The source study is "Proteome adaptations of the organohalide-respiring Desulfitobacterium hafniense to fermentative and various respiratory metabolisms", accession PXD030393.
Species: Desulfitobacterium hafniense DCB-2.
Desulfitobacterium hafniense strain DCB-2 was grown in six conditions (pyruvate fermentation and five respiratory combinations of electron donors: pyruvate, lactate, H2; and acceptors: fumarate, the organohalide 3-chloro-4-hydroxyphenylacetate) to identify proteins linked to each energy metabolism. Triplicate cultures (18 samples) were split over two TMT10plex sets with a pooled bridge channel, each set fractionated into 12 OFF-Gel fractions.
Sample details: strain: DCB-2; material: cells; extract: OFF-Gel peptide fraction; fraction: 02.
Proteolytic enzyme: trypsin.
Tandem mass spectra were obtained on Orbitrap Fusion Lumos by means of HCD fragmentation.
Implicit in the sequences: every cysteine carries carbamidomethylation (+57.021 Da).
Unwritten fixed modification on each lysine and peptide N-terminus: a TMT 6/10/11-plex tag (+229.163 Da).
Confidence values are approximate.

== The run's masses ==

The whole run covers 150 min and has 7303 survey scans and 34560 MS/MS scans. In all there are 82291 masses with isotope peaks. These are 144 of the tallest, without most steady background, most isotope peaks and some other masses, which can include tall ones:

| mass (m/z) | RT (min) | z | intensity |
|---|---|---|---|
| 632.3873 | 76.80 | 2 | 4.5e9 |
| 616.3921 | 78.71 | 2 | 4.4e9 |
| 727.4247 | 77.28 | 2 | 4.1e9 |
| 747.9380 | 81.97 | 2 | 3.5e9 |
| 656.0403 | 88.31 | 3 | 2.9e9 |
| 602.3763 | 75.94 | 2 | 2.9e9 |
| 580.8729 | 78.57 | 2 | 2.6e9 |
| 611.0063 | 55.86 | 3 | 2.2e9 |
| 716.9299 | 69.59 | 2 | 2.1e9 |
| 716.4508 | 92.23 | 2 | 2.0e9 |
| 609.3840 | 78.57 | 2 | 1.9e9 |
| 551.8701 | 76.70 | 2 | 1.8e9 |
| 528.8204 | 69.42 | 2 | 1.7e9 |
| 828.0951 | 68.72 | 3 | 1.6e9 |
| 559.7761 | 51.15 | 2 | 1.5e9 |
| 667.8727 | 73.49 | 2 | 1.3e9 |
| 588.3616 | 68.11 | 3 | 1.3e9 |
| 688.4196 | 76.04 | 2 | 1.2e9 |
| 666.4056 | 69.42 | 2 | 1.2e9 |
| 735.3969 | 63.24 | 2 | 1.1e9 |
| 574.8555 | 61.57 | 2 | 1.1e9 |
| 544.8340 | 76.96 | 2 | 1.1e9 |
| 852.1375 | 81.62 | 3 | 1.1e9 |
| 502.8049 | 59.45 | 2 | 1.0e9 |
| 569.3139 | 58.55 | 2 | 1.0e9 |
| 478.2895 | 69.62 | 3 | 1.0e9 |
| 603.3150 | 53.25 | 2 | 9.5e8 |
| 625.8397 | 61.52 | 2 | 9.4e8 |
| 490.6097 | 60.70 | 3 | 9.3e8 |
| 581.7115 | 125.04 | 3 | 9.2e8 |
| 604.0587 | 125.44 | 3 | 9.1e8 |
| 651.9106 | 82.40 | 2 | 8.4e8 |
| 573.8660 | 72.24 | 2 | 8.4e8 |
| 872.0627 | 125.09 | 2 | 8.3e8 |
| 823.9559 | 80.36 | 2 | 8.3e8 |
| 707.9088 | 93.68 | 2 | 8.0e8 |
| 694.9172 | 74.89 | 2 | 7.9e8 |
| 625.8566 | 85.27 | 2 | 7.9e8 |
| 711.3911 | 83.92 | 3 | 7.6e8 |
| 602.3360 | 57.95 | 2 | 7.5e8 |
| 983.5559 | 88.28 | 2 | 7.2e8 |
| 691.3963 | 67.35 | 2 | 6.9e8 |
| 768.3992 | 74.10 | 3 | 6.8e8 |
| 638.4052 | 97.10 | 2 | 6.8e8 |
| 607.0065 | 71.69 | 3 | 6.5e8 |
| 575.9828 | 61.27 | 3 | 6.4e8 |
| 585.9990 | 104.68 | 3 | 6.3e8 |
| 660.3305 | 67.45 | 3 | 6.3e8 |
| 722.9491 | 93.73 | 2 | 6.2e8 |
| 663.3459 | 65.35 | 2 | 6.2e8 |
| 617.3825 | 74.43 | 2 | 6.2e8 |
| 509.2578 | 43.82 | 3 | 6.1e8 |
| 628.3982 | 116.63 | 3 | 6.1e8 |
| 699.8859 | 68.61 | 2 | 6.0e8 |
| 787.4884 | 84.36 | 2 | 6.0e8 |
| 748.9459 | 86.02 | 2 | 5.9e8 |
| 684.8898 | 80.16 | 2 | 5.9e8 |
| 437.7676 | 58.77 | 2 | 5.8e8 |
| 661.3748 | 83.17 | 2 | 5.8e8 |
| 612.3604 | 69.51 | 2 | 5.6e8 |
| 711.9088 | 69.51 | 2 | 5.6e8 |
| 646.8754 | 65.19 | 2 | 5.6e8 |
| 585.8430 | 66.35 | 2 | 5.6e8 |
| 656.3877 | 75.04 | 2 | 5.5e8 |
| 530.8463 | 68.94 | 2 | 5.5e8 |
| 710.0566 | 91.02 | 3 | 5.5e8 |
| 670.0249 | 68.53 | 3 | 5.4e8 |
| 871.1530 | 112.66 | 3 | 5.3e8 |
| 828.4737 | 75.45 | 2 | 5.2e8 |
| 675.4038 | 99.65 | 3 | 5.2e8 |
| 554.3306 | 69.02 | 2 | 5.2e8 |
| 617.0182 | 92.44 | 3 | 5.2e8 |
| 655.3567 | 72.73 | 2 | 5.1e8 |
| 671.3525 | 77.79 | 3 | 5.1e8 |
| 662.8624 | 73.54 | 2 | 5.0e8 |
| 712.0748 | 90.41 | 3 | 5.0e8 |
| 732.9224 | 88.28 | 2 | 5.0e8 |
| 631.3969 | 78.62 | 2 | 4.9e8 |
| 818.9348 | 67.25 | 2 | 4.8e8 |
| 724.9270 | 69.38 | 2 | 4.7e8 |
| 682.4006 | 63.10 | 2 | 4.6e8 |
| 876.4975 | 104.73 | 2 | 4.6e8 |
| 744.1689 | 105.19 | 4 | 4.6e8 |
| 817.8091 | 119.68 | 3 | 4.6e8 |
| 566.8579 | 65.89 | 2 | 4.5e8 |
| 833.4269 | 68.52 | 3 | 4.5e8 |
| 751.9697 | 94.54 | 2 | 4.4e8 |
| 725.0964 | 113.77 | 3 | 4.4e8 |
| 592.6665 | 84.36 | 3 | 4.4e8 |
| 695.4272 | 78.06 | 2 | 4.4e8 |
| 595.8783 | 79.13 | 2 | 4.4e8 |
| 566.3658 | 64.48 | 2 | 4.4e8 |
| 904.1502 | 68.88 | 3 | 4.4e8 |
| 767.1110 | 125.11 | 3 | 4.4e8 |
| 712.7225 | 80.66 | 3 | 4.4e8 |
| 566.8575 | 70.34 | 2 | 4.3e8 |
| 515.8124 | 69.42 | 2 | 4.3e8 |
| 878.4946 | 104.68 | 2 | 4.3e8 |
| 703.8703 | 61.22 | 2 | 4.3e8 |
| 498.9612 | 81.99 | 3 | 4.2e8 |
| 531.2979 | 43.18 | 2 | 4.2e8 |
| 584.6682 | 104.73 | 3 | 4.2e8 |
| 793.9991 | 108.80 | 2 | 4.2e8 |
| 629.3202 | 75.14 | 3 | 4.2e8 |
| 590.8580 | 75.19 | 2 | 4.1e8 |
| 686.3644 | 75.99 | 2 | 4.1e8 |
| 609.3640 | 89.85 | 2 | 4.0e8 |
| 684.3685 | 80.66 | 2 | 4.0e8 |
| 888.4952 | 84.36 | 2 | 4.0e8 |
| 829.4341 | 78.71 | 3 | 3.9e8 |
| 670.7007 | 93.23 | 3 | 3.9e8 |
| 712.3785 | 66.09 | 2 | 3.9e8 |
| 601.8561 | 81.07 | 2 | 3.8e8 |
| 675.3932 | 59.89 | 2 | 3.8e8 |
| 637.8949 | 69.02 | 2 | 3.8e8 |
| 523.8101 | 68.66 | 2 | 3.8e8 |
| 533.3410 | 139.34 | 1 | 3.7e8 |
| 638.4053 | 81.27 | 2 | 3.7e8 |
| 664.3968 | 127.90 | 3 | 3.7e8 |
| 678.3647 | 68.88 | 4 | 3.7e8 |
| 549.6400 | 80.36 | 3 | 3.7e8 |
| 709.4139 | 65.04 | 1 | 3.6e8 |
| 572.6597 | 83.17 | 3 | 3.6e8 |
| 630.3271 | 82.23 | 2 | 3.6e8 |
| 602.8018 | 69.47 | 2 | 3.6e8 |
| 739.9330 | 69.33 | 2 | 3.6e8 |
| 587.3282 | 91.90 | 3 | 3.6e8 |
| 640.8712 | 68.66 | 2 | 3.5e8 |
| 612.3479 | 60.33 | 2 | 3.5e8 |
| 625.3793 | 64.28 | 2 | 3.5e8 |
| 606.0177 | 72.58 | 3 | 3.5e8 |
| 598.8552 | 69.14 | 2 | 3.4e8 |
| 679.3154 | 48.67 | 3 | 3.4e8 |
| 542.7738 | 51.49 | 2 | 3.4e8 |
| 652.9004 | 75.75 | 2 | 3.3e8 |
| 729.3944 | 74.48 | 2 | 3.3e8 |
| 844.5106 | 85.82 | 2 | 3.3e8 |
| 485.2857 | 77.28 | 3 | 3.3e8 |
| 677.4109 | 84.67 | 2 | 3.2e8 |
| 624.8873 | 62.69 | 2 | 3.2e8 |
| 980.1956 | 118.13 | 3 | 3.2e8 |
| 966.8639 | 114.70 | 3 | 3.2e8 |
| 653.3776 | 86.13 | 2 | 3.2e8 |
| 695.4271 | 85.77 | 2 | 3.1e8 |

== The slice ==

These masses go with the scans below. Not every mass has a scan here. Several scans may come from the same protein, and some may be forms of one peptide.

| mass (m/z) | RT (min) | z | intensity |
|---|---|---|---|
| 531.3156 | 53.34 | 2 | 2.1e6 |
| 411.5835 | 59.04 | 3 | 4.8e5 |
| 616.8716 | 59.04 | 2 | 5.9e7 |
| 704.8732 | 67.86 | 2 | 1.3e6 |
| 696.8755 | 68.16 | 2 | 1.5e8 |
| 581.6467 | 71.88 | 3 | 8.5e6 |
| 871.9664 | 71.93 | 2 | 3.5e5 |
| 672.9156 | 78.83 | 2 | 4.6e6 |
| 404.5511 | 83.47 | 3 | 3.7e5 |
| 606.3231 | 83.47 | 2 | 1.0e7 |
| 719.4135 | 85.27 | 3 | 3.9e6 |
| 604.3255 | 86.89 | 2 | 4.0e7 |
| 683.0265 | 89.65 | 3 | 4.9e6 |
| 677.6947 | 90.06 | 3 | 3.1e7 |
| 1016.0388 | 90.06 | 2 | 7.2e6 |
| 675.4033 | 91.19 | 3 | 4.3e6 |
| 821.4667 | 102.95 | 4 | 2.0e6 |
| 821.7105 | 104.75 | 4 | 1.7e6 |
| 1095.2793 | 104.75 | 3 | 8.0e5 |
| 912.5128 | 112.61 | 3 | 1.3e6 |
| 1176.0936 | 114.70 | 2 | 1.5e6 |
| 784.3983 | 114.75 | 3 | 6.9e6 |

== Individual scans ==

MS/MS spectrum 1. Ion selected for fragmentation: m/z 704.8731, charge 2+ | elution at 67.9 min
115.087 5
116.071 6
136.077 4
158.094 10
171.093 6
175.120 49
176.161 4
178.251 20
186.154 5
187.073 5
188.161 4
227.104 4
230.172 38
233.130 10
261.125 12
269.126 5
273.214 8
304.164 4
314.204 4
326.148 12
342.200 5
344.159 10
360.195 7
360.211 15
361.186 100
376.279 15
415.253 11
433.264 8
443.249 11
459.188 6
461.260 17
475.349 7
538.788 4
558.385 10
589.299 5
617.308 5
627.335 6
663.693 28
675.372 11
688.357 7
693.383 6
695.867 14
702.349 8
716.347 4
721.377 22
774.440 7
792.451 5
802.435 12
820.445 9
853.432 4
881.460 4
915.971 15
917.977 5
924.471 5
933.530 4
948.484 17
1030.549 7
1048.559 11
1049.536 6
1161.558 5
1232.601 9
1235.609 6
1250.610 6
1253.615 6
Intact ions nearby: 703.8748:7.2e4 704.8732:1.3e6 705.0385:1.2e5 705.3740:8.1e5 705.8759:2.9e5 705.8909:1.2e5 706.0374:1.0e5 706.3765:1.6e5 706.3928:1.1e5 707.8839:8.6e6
Ions assigned: no ion series assigned
Possible identities: no peptide assigned

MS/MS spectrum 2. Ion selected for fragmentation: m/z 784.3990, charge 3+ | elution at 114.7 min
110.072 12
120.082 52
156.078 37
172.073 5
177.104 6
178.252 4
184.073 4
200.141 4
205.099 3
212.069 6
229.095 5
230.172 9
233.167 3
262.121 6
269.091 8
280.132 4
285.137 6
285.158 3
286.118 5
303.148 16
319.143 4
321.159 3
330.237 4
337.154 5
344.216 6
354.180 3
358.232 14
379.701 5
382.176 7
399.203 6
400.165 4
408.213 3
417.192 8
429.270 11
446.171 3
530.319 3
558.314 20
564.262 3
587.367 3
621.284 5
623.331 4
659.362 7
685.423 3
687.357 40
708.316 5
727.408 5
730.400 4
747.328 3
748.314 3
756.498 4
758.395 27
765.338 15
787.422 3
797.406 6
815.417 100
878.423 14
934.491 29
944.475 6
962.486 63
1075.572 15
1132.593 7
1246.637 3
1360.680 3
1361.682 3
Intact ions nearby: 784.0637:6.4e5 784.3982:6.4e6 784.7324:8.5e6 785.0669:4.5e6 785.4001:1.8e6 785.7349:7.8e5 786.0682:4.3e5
Ions assigned: b6 (815.417); b7 (962.486); immonium F (120.082); b4 (687.357); y1 (156.078); a7 (934.491); b5 (758.395); b3 (558.314); y2 (303.148); b8 (1075.572); y7 (765.338); b1 (358.232); y8 (878.423); immonium H (110.072); b2 (429.270); whole tag (230.172); y3 (417.192); a4 (659.362); b9 (1132.593); internal GF-CO (177.104); y15++ (797.406); b7-H2O (944.475); internal FN (262.121); internal LGNN (399.203); y2-H2O (285.137); y5 (621.284); internal NN (229.095); internal GN (172.073); y6 (708.316); internal GNN (286.118); y3-NH3 (400.165); a5 (730.400); internal GFN (319.143); a1 (330.237); a3 (530.319); b10 (1246.637); b11 (1360.680); b11 isotope (1361.682); y7-H2O (747.328); y7-NH3 (748.314); internal LGN (285.158); y4 (564.262); internal GF (205.099); a6 (787.422)
Possible identities:
1. QAEEAGFLGNNILGSGFNFH: near certain

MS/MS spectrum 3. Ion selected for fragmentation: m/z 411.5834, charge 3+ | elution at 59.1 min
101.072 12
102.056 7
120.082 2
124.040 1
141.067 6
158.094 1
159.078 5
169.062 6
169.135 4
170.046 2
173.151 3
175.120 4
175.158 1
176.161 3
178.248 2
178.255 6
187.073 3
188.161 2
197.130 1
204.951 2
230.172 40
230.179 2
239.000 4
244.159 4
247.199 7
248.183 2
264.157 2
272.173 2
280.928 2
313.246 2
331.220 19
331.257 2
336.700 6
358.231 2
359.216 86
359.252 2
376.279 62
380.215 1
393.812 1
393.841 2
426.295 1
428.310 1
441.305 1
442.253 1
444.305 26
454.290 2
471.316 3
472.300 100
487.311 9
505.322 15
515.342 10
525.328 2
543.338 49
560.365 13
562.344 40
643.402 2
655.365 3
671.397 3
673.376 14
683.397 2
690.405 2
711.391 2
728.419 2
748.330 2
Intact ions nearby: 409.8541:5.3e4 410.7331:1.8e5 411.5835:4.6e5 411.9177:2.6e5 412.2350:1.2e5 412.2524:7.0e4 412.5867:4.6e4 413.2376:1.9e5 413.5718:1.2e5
Ions assigned: b2 (472.300); b1 (359.216); y1 (376.279); b3 (543.338); whole tag (230.172); y3 (562.344); a2 (444.305); a1 (331.220); y2 (505.322); y4-NH3 (673.376); immonium Q (101.072); a3 (515.342); y2-H2O (487.311); immonium E (102.056); y4-H2O++ (336.700); internal GE-H2O (169.062); internal GE-CO (159.078); y2-H2O++ (244.159); internal GE (187.073); b4 (671.397); a4 (643.402); b5 (728.419); b5-NH3 (711.391); y1-NH3 (359.252); b2-H2O (454.290); y4 (690.405); b3-H2O (525.328)
Possible identities:
1. ELAQGEK: near certain

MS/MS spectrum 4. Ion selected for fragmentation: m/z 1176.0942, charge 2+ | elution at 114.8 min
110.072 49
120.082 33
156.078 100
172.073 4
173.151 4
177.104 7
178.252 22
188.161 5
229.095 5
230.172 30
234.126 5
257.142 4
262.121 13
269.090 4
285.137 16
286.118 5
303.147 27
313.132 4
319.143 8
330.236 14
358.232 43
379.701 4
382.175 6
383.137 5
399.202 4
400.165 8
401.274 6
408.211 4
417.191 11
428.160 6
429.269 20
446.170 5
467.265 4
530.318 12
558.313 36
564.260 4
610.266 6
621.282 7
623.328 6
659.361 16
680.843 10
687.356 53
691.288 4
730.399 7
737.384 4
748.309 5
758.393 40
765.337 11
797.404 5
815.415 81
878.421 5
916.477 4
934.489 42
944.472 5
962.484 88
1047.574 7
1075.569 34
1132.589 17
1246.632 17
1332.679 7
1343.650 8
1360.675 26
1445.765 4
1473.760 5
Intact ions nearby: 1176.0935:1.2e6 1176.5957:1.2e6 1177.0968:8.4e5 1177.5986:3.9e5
The same neutral mass as scan 2, at another charge and at about the same time. The peaks in common include scan 2's y1, y2, y3, y4, y5, y7, y8 and y15++.
Ions assigned: y1 (156.078); b7 (962.484); b6 (815.415); b4 (687.356); immonium H (110.072); b1 (358.232); a7 (934.489); b5 (758.393); b3 (558.313); b8 (1075.569); immonium F (120.082); whole tag (230.172); y2 (303.147); b11 (1360.675); b2 (429.269); b9 (1132.589); b10 (1246.632); a4 (659.361); y2-H2O (285.137); a1 (330.236); internal FN (262.121); a3 (530.318); y7 (765.337); y3 (417.191); y3-NH3 (400.165); internal GFN (319.143); b11-NH3 (1343.650); a11 (1332.679); y5 (621.282); a8 (1047.574); a5 (730.399); a2 (401.274); internal NN (229.095); b7-H2O (944.472); y7-NH3 (748.309); y8 (878.421); y15++ (797.404); internal GNN (286.118); internal FN-CO (234.126); b12 (1473.760); internal LGNN (399.202); y4 (564.260); y6-NH3 (691.288); a12 (1445.765); internal GN (172.073)
Possible identities:
1. QAEEAGFLGNNILGSGFNFH: near certain

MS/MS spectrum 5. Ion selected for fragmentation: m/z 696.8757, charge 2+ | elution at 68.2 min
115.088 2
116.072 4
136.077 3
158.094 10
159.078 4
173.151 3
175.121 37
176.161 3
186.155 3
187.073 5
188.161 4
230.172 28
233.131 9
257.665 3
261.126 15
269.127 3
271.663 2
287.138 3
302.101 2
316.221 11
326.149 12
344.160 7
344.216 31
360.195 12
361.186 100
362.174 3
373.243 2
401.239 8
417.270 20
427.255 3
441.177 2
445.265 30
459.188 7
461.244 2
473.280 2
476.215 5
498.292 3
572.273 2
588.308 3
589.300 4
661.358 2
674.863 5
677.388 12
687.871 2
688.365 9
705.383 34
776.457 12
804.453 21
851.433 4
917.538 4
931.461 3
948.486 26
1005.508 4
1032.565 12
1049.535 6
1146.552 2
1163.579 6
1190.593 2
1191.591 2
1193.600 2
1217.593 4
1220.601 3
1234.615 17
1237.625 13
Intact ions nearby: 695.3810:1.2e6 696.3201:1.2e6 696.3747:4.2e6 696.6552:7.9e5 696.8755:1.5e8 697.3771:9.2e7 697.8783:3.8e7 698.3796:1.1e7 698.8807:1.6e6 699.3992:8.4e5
Ions assigned: y3 (361.186); y1 (175.121); b4 (705.383); b1 (344.216); b2 (445.265); whole tag (230.172); y8 (948.486); b5 (804.453); a2 (417.270); internal PY (261.126); a4 (677.388); b7 (1032.565); a5 (776.457); internal PYV (360.195); a1 (316.221); y1-NH3 (158.094); internal PY-CO (233.131); y6 (688.365); y3-NH3 (344.160); y4-NH3 (459.188); y9 (1049.535); y4 (476.215); internal GE (187.073); y5 (589.300); b6 (917.538); internal GE-CO (159.078); y7 (851.433); internal PYVID (588.308); immonium Y (136.077); b2-H2O (427.255); y2-NH3 (287.138); internal TPY (362.174); y8-NH3 (931.461); internal TPYV (461.244); precursor-H2O++ (687.871); internal DGE (302.101); y5-NH3 (572.273); internal PYVI (473.280)
Possible identities:
1. NTPYVIDGER: near certain

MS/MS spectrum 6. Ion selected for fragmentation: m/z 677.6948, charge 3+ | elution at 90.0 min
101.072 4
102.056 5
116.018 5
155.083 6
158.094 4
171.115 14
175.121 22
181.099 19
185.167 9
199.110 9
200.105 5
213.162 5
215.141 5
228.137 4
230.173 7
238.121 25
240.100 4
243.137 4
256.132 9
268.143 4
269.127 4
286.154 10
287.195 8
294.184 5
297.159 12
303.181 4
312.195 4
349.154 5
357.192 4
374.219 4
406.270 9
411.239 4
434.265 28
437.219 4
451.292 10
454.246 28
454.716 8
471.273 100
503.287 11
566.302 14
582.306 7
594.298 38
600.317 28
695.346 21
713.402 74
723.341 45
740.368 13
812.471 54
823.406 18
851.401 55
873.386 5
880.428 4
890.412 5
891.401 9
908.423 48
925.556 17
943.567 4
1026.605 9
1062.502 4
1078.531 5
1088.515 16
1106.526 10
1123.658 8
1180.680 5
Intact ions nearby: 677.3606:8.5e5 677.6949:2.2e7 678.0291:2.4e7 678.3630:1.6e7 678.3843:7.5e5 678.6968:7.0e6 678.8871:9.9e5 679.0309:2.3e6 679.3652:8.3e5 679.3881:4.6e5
Ions assigned: y4 (471.273); y6 (713.402); b5 (851.401); y7 (812.471); b6 (908.423); b4 (723.341); b3 (594.298); y5 (600.317); y4-NH3 (454.246); b2 (434.265); internal GPT-H2O (238.121); y1 (175.121); a4 (695.346); internal PT-H2O (181.099); a5 (823.406); y8 (925.556); b8-H2O (1088.515); a3 (566.302); internal PT-CO (171.115); internal PAQ (297.159); b8 (1106.526); y2-NH3 (286.154); a2 (406.270); b6-NH3 (891.401); internal PT (199.110); y9 (1026.605); internal LV-CO (185.167); internal GPT (256.132); b1 (287.195); y10 (1123.658); whole tag (230.173); y5-H2O (582.306); internal GP (155.083); internal TL (215.141); y11 (1180.680); internal LV (213.162); immonium E (102.056); internal PTL-H2O (294.184); b6-H2O (890.412); internal AQ (200.105); a8 (1078.531); immonium Q (101.072); internal PTL (312.195); a6 (880.428); y3-NH3 (357.192); y3 (374.219); y1-NH3 (158.094); internal IE (243.137); y2 (303.181)
Possible identities:
1. GFCEQGPTLVIEPAQR: near certain

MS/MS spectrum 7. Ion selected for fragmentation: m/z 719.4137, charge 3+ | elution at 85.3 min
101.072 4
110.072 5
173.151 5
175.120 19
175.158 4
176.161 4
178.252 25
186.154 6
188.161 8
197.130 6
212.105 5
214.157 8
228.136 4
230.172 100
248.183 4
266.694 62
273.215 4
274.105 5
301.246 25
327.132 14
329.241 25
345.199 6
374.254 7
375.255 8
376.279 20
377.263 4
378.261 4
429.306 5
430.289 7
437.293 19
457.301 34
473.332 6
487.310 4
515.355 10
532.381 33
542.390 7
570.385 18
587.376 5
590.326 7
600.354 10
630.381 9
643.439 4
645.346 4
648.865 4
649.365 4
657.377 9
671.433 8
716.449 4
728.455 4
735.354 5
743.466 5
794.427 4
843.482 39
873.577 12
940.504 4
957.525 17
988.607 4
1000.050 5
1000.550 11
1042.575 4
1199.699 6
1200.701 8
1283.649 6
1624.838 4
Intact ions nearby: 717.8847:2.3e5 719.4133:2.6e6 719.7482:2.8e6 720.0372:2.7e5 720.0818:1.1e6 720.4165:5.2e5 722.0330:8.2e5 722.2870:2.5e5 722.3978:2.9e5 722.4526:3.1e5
Ions assigned: whole tag (230.172); y2++ (266.694); b6 (843.482); b2 (457.301); y2 (532.381); a1 (301.246); b1 (329.241); y5++ (437.293); y1 (175.120); b3 (570.385); b7 (957.525); internal DNP (327.132); y5 (873.577); y8++ (600.354); y2-NH3 (515.355); y9++ (657.377); y3-NH3 (630.381); b4 (671.433); y8 isotope (1200.701); a3 (542.390); y8 (1199.699); b10 (1283.649); y4-NH3 (743.466); internal NP (212.105); internal TGD (274.105); a2 (429.306); immonium Q (101.072); y9-NH3++ isotope (649.365); y9-NH3++ (648.865); b7-NH3 (940.504); y6 (988.607); a4 (643.439); b5 (728.455); b13 (1624.838)
Possible identities:
1. VQITGDNPNDLLDKR: near certain

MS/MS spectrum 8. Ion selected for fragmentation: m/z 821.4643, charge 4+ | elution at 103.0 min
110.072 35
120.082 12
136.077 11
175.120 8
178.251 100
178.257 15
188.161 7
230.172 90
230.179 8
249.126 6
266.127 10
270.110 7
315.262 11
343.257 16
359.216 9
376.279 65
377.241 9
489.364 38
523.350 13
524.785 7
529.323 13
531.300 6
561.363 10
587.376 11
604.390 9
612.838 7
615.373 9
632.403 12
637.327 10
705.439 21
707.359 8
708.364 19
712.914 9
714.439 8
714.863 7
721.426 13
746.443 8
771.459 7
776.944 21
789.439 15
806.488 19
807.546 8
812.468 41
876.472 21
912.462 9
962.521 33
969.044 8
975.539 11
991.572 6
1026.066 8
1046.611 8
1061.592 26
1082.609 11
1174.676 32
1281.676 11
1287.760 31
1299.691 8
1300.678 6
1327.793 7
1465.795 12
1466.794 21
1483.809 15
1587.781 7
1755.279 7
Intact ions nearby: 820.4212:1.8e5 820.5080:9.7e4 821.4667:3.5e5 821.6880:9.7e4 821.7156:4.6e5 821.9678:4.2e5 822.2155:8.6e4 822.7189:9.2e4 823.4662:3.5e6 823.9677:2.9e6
Ions assigned: whole tag (230.172); y1 (376.279); y2 (489.364); immonium H (110.072); b7 (962.521); b9 (1174.676); b10 (1287.760); b8 (1061.592); y4 (705.439); b12++ (776.944); y5 (806.488); immonium F (120.082); b4 (632.403); b19++ (1082.609); b3 (561.363); b1 (377.241); y3 (604.390); b11++ (712.914); b18++ (1026.066); b5 (746.443); b16++ (969.044); y7 (991.572)
Possible identities:
1. FALANSEVLIHQPSISGGLQGQTTDIK: near certain

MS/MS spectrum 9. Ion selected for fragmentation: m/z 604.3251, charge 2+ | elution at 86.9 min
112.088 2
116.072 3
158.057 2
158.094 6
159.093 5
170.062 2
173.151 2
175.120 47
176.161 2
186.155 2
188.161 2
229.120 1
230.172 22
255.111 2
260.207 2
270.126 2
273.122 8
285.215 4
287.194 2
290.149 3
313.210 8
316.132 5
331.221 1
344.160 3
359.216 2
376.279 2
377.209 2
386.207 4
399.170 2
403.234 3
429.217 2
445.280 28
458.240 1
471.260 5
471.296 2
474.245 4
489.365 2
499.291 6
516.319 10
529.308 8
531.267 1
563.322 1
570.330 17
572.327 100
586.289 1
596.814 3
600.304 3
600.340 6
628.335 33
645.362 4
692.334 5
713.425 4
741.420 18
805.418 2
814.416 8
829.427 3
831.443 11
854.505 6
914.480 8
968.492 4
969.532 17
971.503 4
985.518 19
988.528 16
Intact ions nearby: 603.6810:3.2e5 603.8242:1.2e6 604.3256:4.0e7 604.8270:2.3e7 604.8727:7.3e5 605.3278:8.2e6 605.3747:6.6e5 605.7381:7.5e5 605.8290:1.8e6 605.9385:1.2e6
Ions assigned: precursor-CH4SO++ (572.327); y1 (175.120); y5-NH3 (628.335); whole tag (230.172); b4-CH4SO (741.420); b6-CH4SO (969.532); y6 (831.443); y4 (516.319); y2-NH3 (273.122); y6-NH3 (814.416); y4-NH3 (499.291); y1-NH3 (158.094); b5-CH4SO (854.505); immonium W (159.093); b3 (692.334); y3-NH3 (386.207); y5 (645.362); y2 (290.149); y3 (403.234); b4 (805.418); b1 (377.209); internal WEI (429.217); immonium R-NH3 (112.088)
Possible identities:
1. M[Oxidation]WEILDR: near certain

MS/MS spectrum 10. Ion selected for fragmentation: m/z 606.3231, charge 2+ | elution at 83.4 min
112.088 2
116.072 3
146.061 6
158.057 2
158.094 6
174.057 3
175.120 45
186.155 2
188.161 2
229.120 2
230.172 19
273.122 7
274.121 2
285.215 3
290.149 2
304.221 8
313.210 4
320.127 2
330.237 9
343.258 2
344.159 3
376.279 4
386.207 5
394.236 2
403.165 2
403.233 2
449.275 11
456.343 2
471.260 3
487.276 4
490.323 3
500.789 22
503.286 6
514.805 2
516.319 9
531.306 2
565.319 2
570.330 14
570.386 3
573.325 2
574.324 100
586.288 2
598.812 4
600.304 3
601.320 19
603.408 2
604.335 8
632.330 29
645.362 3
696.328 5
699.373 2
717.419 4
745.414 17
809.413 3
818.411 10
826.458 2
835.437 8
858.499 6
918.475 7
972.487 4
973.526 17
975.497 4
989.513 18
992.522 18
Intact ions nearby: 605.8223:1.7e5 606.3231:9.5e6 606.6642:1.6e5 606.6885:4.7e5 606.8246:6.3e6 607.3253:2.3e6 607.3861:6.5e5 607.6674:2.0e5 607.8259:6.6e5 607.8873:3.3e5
Relative to scan 9, this peptide measures about 4.00 Da heavier. The peaks in common include that scan's y1, y2, y3, y4 and y5. Moved by the same mass: scan 9's b3 to 696.328, b4 to 809.413, y6 to 835.437.
Ions assigned: precursor-CH4SO++ (574.324); y1 (175.120); b3-CH4SO (632.330); whole tag (230.172); b6-CH4SO (973.526); b4-CH4SO (745.414); y6-NH3 (818.411); y4 (516.319); y6 (835.437); y2-NH3 (273.122); y1-NH3 (158.094); b2-CH4SO (503.286); b5-CH4SO (858.499); b3 (696.328); y3-NH3 (386.207); y5 (645.362); b4 (809.413); y2 (290.149); y3 (403.233); immonium R-NH3 (112.088)
Possible identities:
1. M[Oxidation]W[Trp->Kynurenin]EILDR: very likely

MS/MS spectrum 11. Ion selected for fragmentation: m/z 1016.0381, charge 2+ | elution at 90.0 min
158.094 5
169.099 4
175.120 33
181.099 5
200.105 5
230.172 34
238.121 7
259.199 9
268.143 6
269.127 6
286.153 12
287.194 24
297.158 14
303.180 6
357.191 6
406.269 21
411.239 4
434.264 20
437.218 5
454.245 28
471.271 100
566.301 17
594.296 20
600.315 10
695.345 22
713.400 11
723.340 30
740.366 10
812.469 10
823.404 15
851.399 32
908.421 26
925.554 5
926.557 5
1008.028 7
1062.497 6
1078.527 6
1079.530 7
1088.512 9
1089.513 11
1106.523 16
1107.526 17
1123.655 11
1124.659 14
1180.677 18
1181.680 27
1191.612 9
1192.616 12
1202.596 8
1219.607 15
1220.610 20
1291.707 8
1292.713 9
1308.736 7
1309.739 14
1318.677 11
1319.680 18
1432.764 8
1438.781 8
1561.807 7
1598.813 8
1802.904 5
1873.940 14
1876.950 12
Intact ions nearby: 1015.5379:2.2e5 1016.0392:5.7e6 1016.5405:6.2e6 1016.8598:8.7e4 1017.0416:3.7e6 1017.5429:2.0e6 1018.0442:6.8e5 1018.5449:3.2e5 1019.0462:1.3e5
Same neutral mass as scan 6, in a different charge state and at about the same time. The peaks in common include that scan's y2, y4, y5, y6, y7, y8, y10 and y11.
Ions assigned: y4 (471.271); whole tag (230.172); y1 (175.120); b5 (851.399); b4 (723.340); y4-NH3 (454.245); b6 (908.421); b1 (287.194); a4 (695.345); a2 (406.269); b9 isotope (1220.610); b2 (434.264); b3 (594.296); y11 (1180.677); b8 isotope (1107.526); a3 (566.301); b8 (1106.523); a5 (823.404); b9 (1219.607); y10 isotope (1124.659); internal PAQ (297.158); y2-NH3 (286.153); a9 isotope (1192.616); b10 (1318.677); y6 (713.400); b8-H2O isotope (1089.513); y10 (1123.655); y5 (600.315); y7 (812.469); y12-NH3 isotope (1292.713); a9 (1191.612); b8-H2O (1088.512); a1 (259.199); y12-NH3 (1291.707); y12 (1308.736); a8 isotope (1079.530); a8 (1078.527); y3-NH3 (357.191); y2 (303.180); internal AQ (200.105); y8 isotope (926.557); y1-NH3 (158.094); y8 (925.554); internal PA (169.099)
Possible identities:
1. GFCEQGPTLVIEPAQR: near certain

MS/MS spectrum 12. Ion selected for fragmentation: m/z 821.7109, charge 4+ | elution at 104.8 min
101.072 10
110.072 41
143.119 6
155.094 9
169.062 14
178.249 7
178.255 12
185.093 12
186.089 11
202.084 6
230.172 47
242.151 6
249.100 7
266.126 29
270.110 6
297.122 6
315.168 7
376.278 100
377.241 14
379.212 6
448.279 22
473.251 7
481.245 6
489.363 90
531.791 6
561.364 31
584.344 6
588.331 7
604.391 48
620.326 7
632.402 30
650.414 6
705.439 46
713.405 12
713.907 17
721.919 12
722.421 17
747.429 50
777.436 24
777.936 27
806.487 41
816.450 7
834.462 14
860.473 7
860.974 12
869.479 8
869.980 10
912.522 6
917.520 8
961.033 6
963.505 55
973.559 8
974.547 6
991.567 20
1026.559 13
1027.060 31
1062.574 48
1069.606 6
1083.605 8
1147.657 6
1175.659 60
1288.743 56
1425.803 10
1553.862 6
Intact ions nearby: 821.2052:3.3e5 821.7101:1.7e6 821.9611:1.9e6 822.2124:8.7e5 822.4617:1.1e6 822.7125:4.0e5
Compared with scan 8, the neutral mass is about 0.99 Da heavier. The peaks in common include scan 8's b3, b4, y1, y2, y3, y4, y5 and y7. Moved by the same mass: that scan's b5 to 747.429, b7 to 963.505, b8 to 1062.574, b9 to 1175.659, b10 to 1288.743.
Ions assigned: y1 (376.278); y2 (489.363); b9 (1175.659); b10 (1288.743); b7 (963.505); b5 (747.429); b8 (1062.574); y3 (604.391); whole tag (230.172); y4 (705.439); y5 (806.487); immonium H (110.072); b3 (561.364); b4 (632.402); internal HQ (266.126); b12++ isotope (777.936); b12++ (777.436); b2 (448.279); y7 (991.567); b11++ isotope (713.907); b1 (377.241); b6 (834.462); b18++ (1026.559); b11++ (713.405); internal PS (185.093); b14-H2O++ isotope (860.974); internal QG (186.089); b11 (1425.803); b14++ isotope (869.980); immonium Q (101.072); y7-H2O (973.559); b14++ (869.479); y6-NH3 (917.520); internal ISGG (315.168); b6-H2O (816.450); b14-H2O++ (860.473); internal LQ (242.151); internal IHQ (379.212); y7-NH3 (974.547); a9 (1147.657); b12 (1553.862); internal SGG (202.084); b16-NH3++ (961.033)
Possible identities:
1. FALAN[Deamidated]SEVLIHQPSISGGLQGQTTDIK: near certain

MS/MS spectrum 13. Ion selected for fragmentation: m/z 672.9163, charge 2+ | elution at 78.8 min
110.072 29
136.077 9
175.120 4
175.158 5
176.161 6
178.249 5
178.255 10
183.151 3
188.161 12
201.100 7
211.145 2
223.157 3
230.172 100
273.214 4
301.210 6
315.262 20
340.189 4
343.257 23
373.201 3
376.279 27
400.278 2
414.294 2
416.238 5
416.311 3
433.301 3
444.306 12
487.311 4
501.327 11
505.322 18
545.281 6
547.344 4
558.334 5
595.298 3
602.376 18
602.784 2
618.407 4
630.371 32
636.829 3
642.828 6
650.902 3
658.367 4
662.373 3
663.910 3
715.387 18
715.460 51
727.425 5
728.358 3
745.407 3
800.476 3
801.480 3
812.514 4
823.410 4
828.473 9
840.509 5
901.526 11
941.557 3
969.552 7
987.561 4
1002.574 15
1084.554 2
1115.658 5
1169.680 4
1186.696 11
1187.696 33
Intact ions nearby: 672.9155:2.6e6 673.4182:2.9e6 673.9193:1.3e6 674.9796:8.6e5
Ions assigned: whole tag (230.172); y4 (715.460); b4 (630.371); y1 (376.279); b1 (343.257); a1 (315.262); a4 (602.376); y2 (505.322); y7 (1002.574); b2 (444.306); b3 (501.327); y6 (901.526); b7 (969.552); b5 (727.425); b6 (840.509); a6 (812.514); y3 (618.407); internal Q[Deamidated]PL (340.189); y2-H2O (487.311); a7 (941.557); precursor-H2O++ (663.910); a2 (416.311)
Possible identities:
1. LTGQ[Deamidated]PLEK: near certain

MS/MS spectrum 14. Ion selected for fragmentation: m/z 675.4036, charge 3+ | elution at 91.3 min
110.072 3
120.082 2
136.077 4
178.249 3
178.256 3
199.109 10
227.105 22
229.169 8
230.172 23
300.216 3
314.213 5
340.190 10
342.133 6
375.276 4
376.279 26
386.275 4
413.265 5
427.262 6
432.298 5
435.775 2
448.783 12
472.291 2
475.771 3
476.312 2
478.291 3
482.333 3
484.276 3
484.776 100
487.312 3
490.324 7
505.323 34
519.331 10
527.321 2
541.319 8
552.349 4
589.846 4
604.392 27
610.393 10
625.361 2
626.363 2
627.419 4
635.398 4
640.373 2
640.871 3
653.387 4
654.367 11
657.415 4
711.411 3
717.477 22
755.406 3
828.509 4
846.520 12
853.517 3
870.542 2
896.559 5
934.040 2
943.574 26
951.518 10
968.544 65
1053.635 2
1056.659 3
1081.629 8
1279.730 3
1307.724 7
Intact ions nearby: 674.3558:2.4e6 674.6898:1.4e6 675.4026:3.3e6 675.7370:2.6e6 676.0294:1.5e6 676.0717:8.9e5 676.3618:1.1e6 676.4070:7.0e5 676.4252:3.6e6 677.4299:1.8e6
Ions assigned: b6++ (484.776); b6 (968.544); y2 (505.323); y3 (604.392); y6 (943.574); y1 (376.279); whole tag (230.172); y4 (717.477); internal PE (227.105); y5 (846.520); b9++ (654.367); internal PE-CO (199.109); internal IPE (340.190); b6-NH3 (951.518); b3-NH3 (610.393); b7 (1081.629); b7++ (541.319); b9 (1307.724); internal PED (342.133); b5++ (427.262); b3++ (314.213); y5-H2O (828.509); b1 (386.275); b8++ (589.846); b3 (627.419); b2-NH3 (482.333); a9 (1279.730); y2-H2O (487.312); b5 (853.517); y7 (1056.659); b6-H2O++ (475.771); y6++ (472.291); a7 (1053.635)
Possible identities:
1. RIQPEDIPELVEK: near certain

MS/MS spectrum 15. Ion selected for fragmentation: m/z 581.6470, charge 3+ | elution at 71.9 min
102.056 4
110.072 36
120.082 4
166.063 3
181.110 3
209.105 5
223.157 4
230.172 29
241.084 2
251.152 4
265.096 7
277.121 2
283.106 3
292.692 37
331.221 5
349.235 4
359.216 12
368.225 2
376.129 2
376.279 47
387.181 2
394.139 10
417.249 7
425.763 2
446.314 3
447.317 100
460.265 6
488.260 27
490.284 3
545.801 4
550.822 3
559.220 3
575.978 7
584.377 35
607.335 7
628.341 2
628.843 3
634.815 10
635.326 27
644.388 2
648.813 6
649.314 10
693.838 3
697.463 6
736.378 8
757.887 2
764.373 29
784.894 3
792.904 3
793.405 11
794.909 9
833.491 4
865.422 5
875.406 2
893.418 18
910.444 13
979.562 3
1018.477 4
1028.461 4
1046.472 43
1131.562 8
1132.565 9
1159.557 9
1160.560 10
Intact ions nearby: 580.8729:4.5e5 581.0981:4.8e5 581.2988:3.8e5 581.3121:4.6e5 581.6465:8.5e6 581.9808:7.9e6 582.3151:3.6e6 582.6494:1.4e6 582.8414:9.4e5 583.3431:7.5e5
Ions assigned: y2 (447.317); y1 (376.279); b6 (1046.472); y3++ (292.692); immonium H (110.072); y3 (584.377); b4 (764.373); whole tag (230.172); b2 (488.260); b3 (635.326); b5 (893.418); b1 (359.216); b7 isotope (1160.560); b8++ isotope (649.314); b7 (1159.557); a7 isotope (1132.565); a7 (1131.562); a4 (736.378); a3 (607.335); y5-NH3++ (417.249); internal EH[Oxidation]-H2O (265.096); b8++ (648.813); a2 (460.265); y4 (697.463); a1 (331.221); internal HA (209.105); a5 (865.422); immonium E (102.056); a6 (1018.477); y5-NH3 (833.491); y4++ (349.235); internal IH (251.152); internal IH-CO (223.157); immonium F (120.082); y7-H2O++ (545.801); b6-H2O (1028.461); y8++ isotope (628.843); internal EH[Oxidation] (283.106); y6++ (490.284); internal FEEH[Oxidation] (559.220); internal HA-CO (181.110); y6 (979.562); y8++ (628.341); b5-H2O (875.406); y5++ (425.763); internal EF (277.121)
Possible identities:
1. EEFEEH[Oxidation]IHAK: very likely

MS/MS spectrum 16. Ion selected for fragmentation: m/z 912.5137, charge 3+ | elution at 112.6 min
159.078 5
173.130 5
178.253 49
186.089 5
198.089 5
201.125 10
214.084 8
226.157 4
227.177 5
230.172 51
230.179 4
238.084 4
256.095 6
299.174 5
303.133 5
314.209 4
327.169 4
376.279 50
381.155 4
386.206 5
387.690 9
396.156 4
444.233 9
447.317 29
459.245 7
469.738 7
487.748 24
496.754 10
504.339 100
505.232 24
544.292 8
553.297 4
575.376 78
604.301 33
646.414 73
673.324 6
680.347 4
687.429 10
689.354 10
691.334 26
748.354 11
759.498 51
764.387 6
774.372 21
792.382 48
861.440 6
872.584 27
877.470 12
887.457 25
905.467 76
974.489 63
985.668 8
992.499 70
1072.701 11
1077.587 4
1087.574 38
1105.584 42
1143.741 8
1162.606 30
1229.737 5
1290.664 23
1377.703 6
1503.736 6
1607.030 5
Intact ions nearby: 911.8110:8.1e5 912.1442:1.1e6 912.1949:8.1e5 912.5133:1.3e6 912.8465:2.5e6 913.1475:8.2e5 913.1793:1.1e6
Ions assigned: y3 (504.339); y4 (575.376); b6 (905.467); y5 (646.414); b7 (992.499); b7-H2O (974.489); whole tag (230.172); y6 (759.498); y1 (376.279); b5 (792.382); b8 (1105.584); b8-H2O (1087.574); b3 (604.301); b9 (1162.606); y2 (447.317); y7 (872.584); b4 (691.334); b6-H2O (887.457); b2 (505.232); b10 (1290.664); b5-H2O (774.372); a6 (877.470); y9 (1072.701); internal IS (201.125); y10 (1143.741); y8 (985.668); b4-H2O (673.324); b11 (1377.703); b13-H2O (1503.736); a5 (764.387); internal IGQ (299.174); internal GQ (186.089); internal SA (159.078); internal SIGQ (386.206); internal LL (227.177); internal SGSA (303.133); internal IS-CO (173.130); a8 (1077.587); internal ISI (314.209)
Possible identities:
1. CDVSTISIGQSGSAASLLLAAGAK: near certain

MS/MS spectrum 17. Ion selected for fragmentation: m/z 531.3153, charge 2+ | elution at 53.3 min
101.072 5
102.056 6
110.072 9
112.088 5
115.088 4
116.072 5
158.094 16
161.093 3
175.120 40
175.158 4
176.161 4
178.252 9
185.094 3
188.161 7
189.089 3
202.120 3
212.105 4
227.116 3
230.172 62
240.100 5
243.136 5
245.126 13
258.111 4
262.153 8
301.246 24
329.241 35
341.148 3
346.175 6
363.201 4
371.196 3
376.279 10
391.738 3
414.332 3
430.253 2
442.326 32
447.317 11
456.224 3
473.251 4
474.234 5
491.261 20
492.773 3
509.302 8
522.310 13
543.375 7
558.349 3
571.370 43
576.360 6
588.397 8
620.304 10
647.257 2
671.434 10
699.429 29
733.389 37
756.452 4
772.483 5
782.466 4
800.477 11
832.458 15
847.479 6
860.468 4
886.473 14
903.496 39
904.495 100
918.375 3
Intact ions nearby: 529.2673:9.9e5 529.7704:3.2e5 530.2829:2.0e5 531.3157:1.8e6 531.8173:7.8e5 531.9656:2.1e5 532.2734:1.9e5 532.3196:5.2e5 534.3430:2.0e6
Ions assigned: whole tag (230.172); b3 (571.370); y1 (175.120); y6 (733.389); b1 (329.241); b2 (442.326); b4 (699.429); a1 (301.246); y4 (491.261); y1-NH3 (158.094); y2-NH3 (245.126); precursor-H2O++ (522.310); b5 (800.477); y5 (620.304); a4 (671.434); y2 (262.153); a3 (543.375); y3-NH3 (346.175); immonium E (102.056); y4-NH3 (474.234); internal IE (243.136); immonium R-NH3 (112.088); a5 (772.483); immonium Q (101.072); internal EQ-H2O (240.100); internal EQ (258.111); y3 (363.201); b5-H2O (782.466); y4-H2O (473.251); internal IEQ (371.196); a2 (414.332); internal TS (189.089); internal TS-CO (161.093)
Possible identities:
1. VIEQTSR: near certain

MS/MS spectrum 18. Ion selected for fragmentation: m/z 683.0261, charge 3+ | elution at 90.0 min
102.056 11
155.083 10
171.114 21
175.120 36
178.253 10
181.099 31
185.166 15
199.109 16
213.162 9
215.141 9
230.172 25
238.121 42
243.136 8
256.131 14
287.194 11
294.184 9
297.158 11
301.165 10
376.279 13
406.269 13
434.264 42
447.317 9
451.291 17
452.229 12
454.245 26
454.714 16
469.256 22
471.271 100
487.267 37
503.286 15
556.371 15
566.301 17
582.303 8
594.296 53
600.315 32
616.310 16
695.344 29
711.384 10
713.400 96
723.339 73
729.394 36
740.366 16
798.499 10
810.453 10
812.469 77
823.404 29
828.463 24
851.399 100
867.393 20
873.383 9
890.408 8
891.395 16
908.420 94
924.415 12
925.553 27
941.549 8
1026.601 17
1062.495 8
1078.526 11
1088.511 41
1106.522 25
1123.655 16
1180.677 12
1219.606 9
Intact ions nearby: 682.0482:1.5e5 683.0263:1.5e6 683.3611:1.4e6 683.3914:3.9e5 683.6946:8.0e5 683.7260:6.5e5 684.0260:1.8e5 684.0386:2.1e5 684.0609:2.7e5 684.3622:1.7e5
Ions assigned: b5 (851.399); b6 (908.420); b4 (723.339); b3 (594.296); b2 (434.264); internal GPT-H2O (238.121); b8-H2O (1088.511); y4 (487.267); y6 (729.394); y1 (175.120); internal PT-H2O (181.099); a5 (823.404); a4 (695.344); whole tag (230.172); b8 (1106.522); y7 (828.463); y4-H2O (469.256); internal PT-CO (171.114); a3 (566.301); internal PT (199.109); b6-NH3 (891.395); y5 (616.310); internal LV-CO (185.166); internal GPT (256.131); a2 (406.269); immonium E (102.056); b1 (287.194); a8 (1078.526); internal GP (155.083); y7-H2O (810.453); y6-H2O (711.384); internal TL (215.141); b9 (1219.606); internal LV (213.162); b6-H2O (890.408); y8 (941.549); internal IE (243.136)
Possible identities:
1. GFCEQGPTLVIEP[Oxidation]AQR: long shot
2. GFCEQGP[Oxidation]TLVIEPAQR: long shot

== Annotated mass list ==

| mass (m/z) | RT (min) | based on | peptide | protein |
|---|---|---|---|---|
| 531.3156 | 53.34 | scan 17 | VIEQTSR | clpP1 |
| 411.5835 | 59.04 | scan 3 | ELAQGEK | NADH dehydrogenase (Quinone) (B8FNS8) |
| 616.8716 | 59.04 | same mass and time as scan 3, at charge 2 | ELAQGEK | NADH dehydrogenase (Quinone) (B8FNS8) |
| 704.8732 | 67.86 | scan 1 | unknown | - |
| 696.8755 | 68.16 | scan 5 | NTPYVIDGER | NADH dehydrogenase (Quinone) (B8FNS8) |
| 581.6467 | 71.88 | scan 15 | EEFEEH[Oxidation]IHAK | NADH dehydrogenase (Quinone) (B8FNS8) |
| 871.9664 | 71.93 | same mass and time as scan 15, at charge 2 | EEFEEH[Oxidation]IHAK | NADH dehydrogenase (Quinone) (B8FNS8) |
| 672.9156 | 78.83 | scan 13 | LTGQ[Deamidated]PLEK | clpP1 |
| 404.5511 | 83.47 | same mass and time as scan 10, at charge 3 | M[Oxidation]W[Trp->Kynurenin]EILDR | NADH dehydrogenase (Quinone) (B8FNS8) |
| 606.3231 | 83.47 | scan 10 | M[Oxidation]W[Trp->Kynurenin]EILDR | NADH dehydrogenase (Quinone) (B8FNS8) |
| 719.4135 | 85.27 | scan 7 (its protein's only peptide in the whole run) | VQITGDNPNDLLDKR | flgK (rests on one peptide) |
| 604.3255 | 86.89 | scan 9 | M[Oxidation]WEILDR | NADH dehydrogenase (Quinone) (B8FNS8) |
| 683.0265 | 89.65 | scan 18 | GFCEQGPTLVIEP[Oxidation]AQR (only a guess) | NADH dehydrogenase (Quinone) (B8FNS8), if the peptide is right |
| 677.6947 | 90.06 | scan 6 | GFCEQGPTLVIEPAQR | NADH dehydrogenase (Quinone) (B8FNS8) |
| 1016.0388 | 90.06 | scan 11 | GFCEQGPTLVIEPAQR | NADH dehydrogenase (Quinone) (B8FNS8) |
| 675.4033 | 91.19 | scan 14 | RIQPEDIPELVEK | NADH dehydrogenase (Quinone) (B8FNS8) |
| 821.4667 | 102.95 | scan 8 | FALANSEVLIHQPSISGGLQGQTTDIK | clpP1 |
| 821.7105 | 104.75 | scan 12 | FALAN[Deamidated]SEVLIHQPSISGGLQGQTTDIK | clpP1 |
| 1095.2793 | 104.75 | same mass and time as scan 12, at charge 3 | FALAN[Deamidated]SEVLIHQPSISGGLQGQTTDIK | clpP1 |
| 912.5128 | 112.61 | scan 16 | CDVSTISIGQSGSAASLLLAAGAK | clpP1 |
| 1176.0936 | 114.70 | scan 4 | QAEEAGFLGNNILGSGFNFH | NADH dehydrogenase (Quinone) (B8FNS8) |
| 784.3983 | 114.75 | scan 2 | QAEEAGFLGNNILGSGFNFH | NADH dehydrogenase (Quinone) (B8FNS8) |

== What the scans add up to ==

- Scans 2, 3, 4, 5, 6, 9, 10, 11, 14 and 15: 7 peptides of NADH dehydrogenase (Quinone) (Dhaf_1397, B8FNS8). These scans cover residues 51-66, 70-89, 253-272, 468-474, 520-529 and 569-578 of its 597 residues. Scan 18 may belong here too.
- Scans 8, 12, 13, 16 and 17: 4 peptides of ATP-dependent Clp protease proteolytic subunit 1 (clpP1, Q250C6). These scans cover residues 8-14, 87-110, 114-140 and 160-167 of its 193 residues.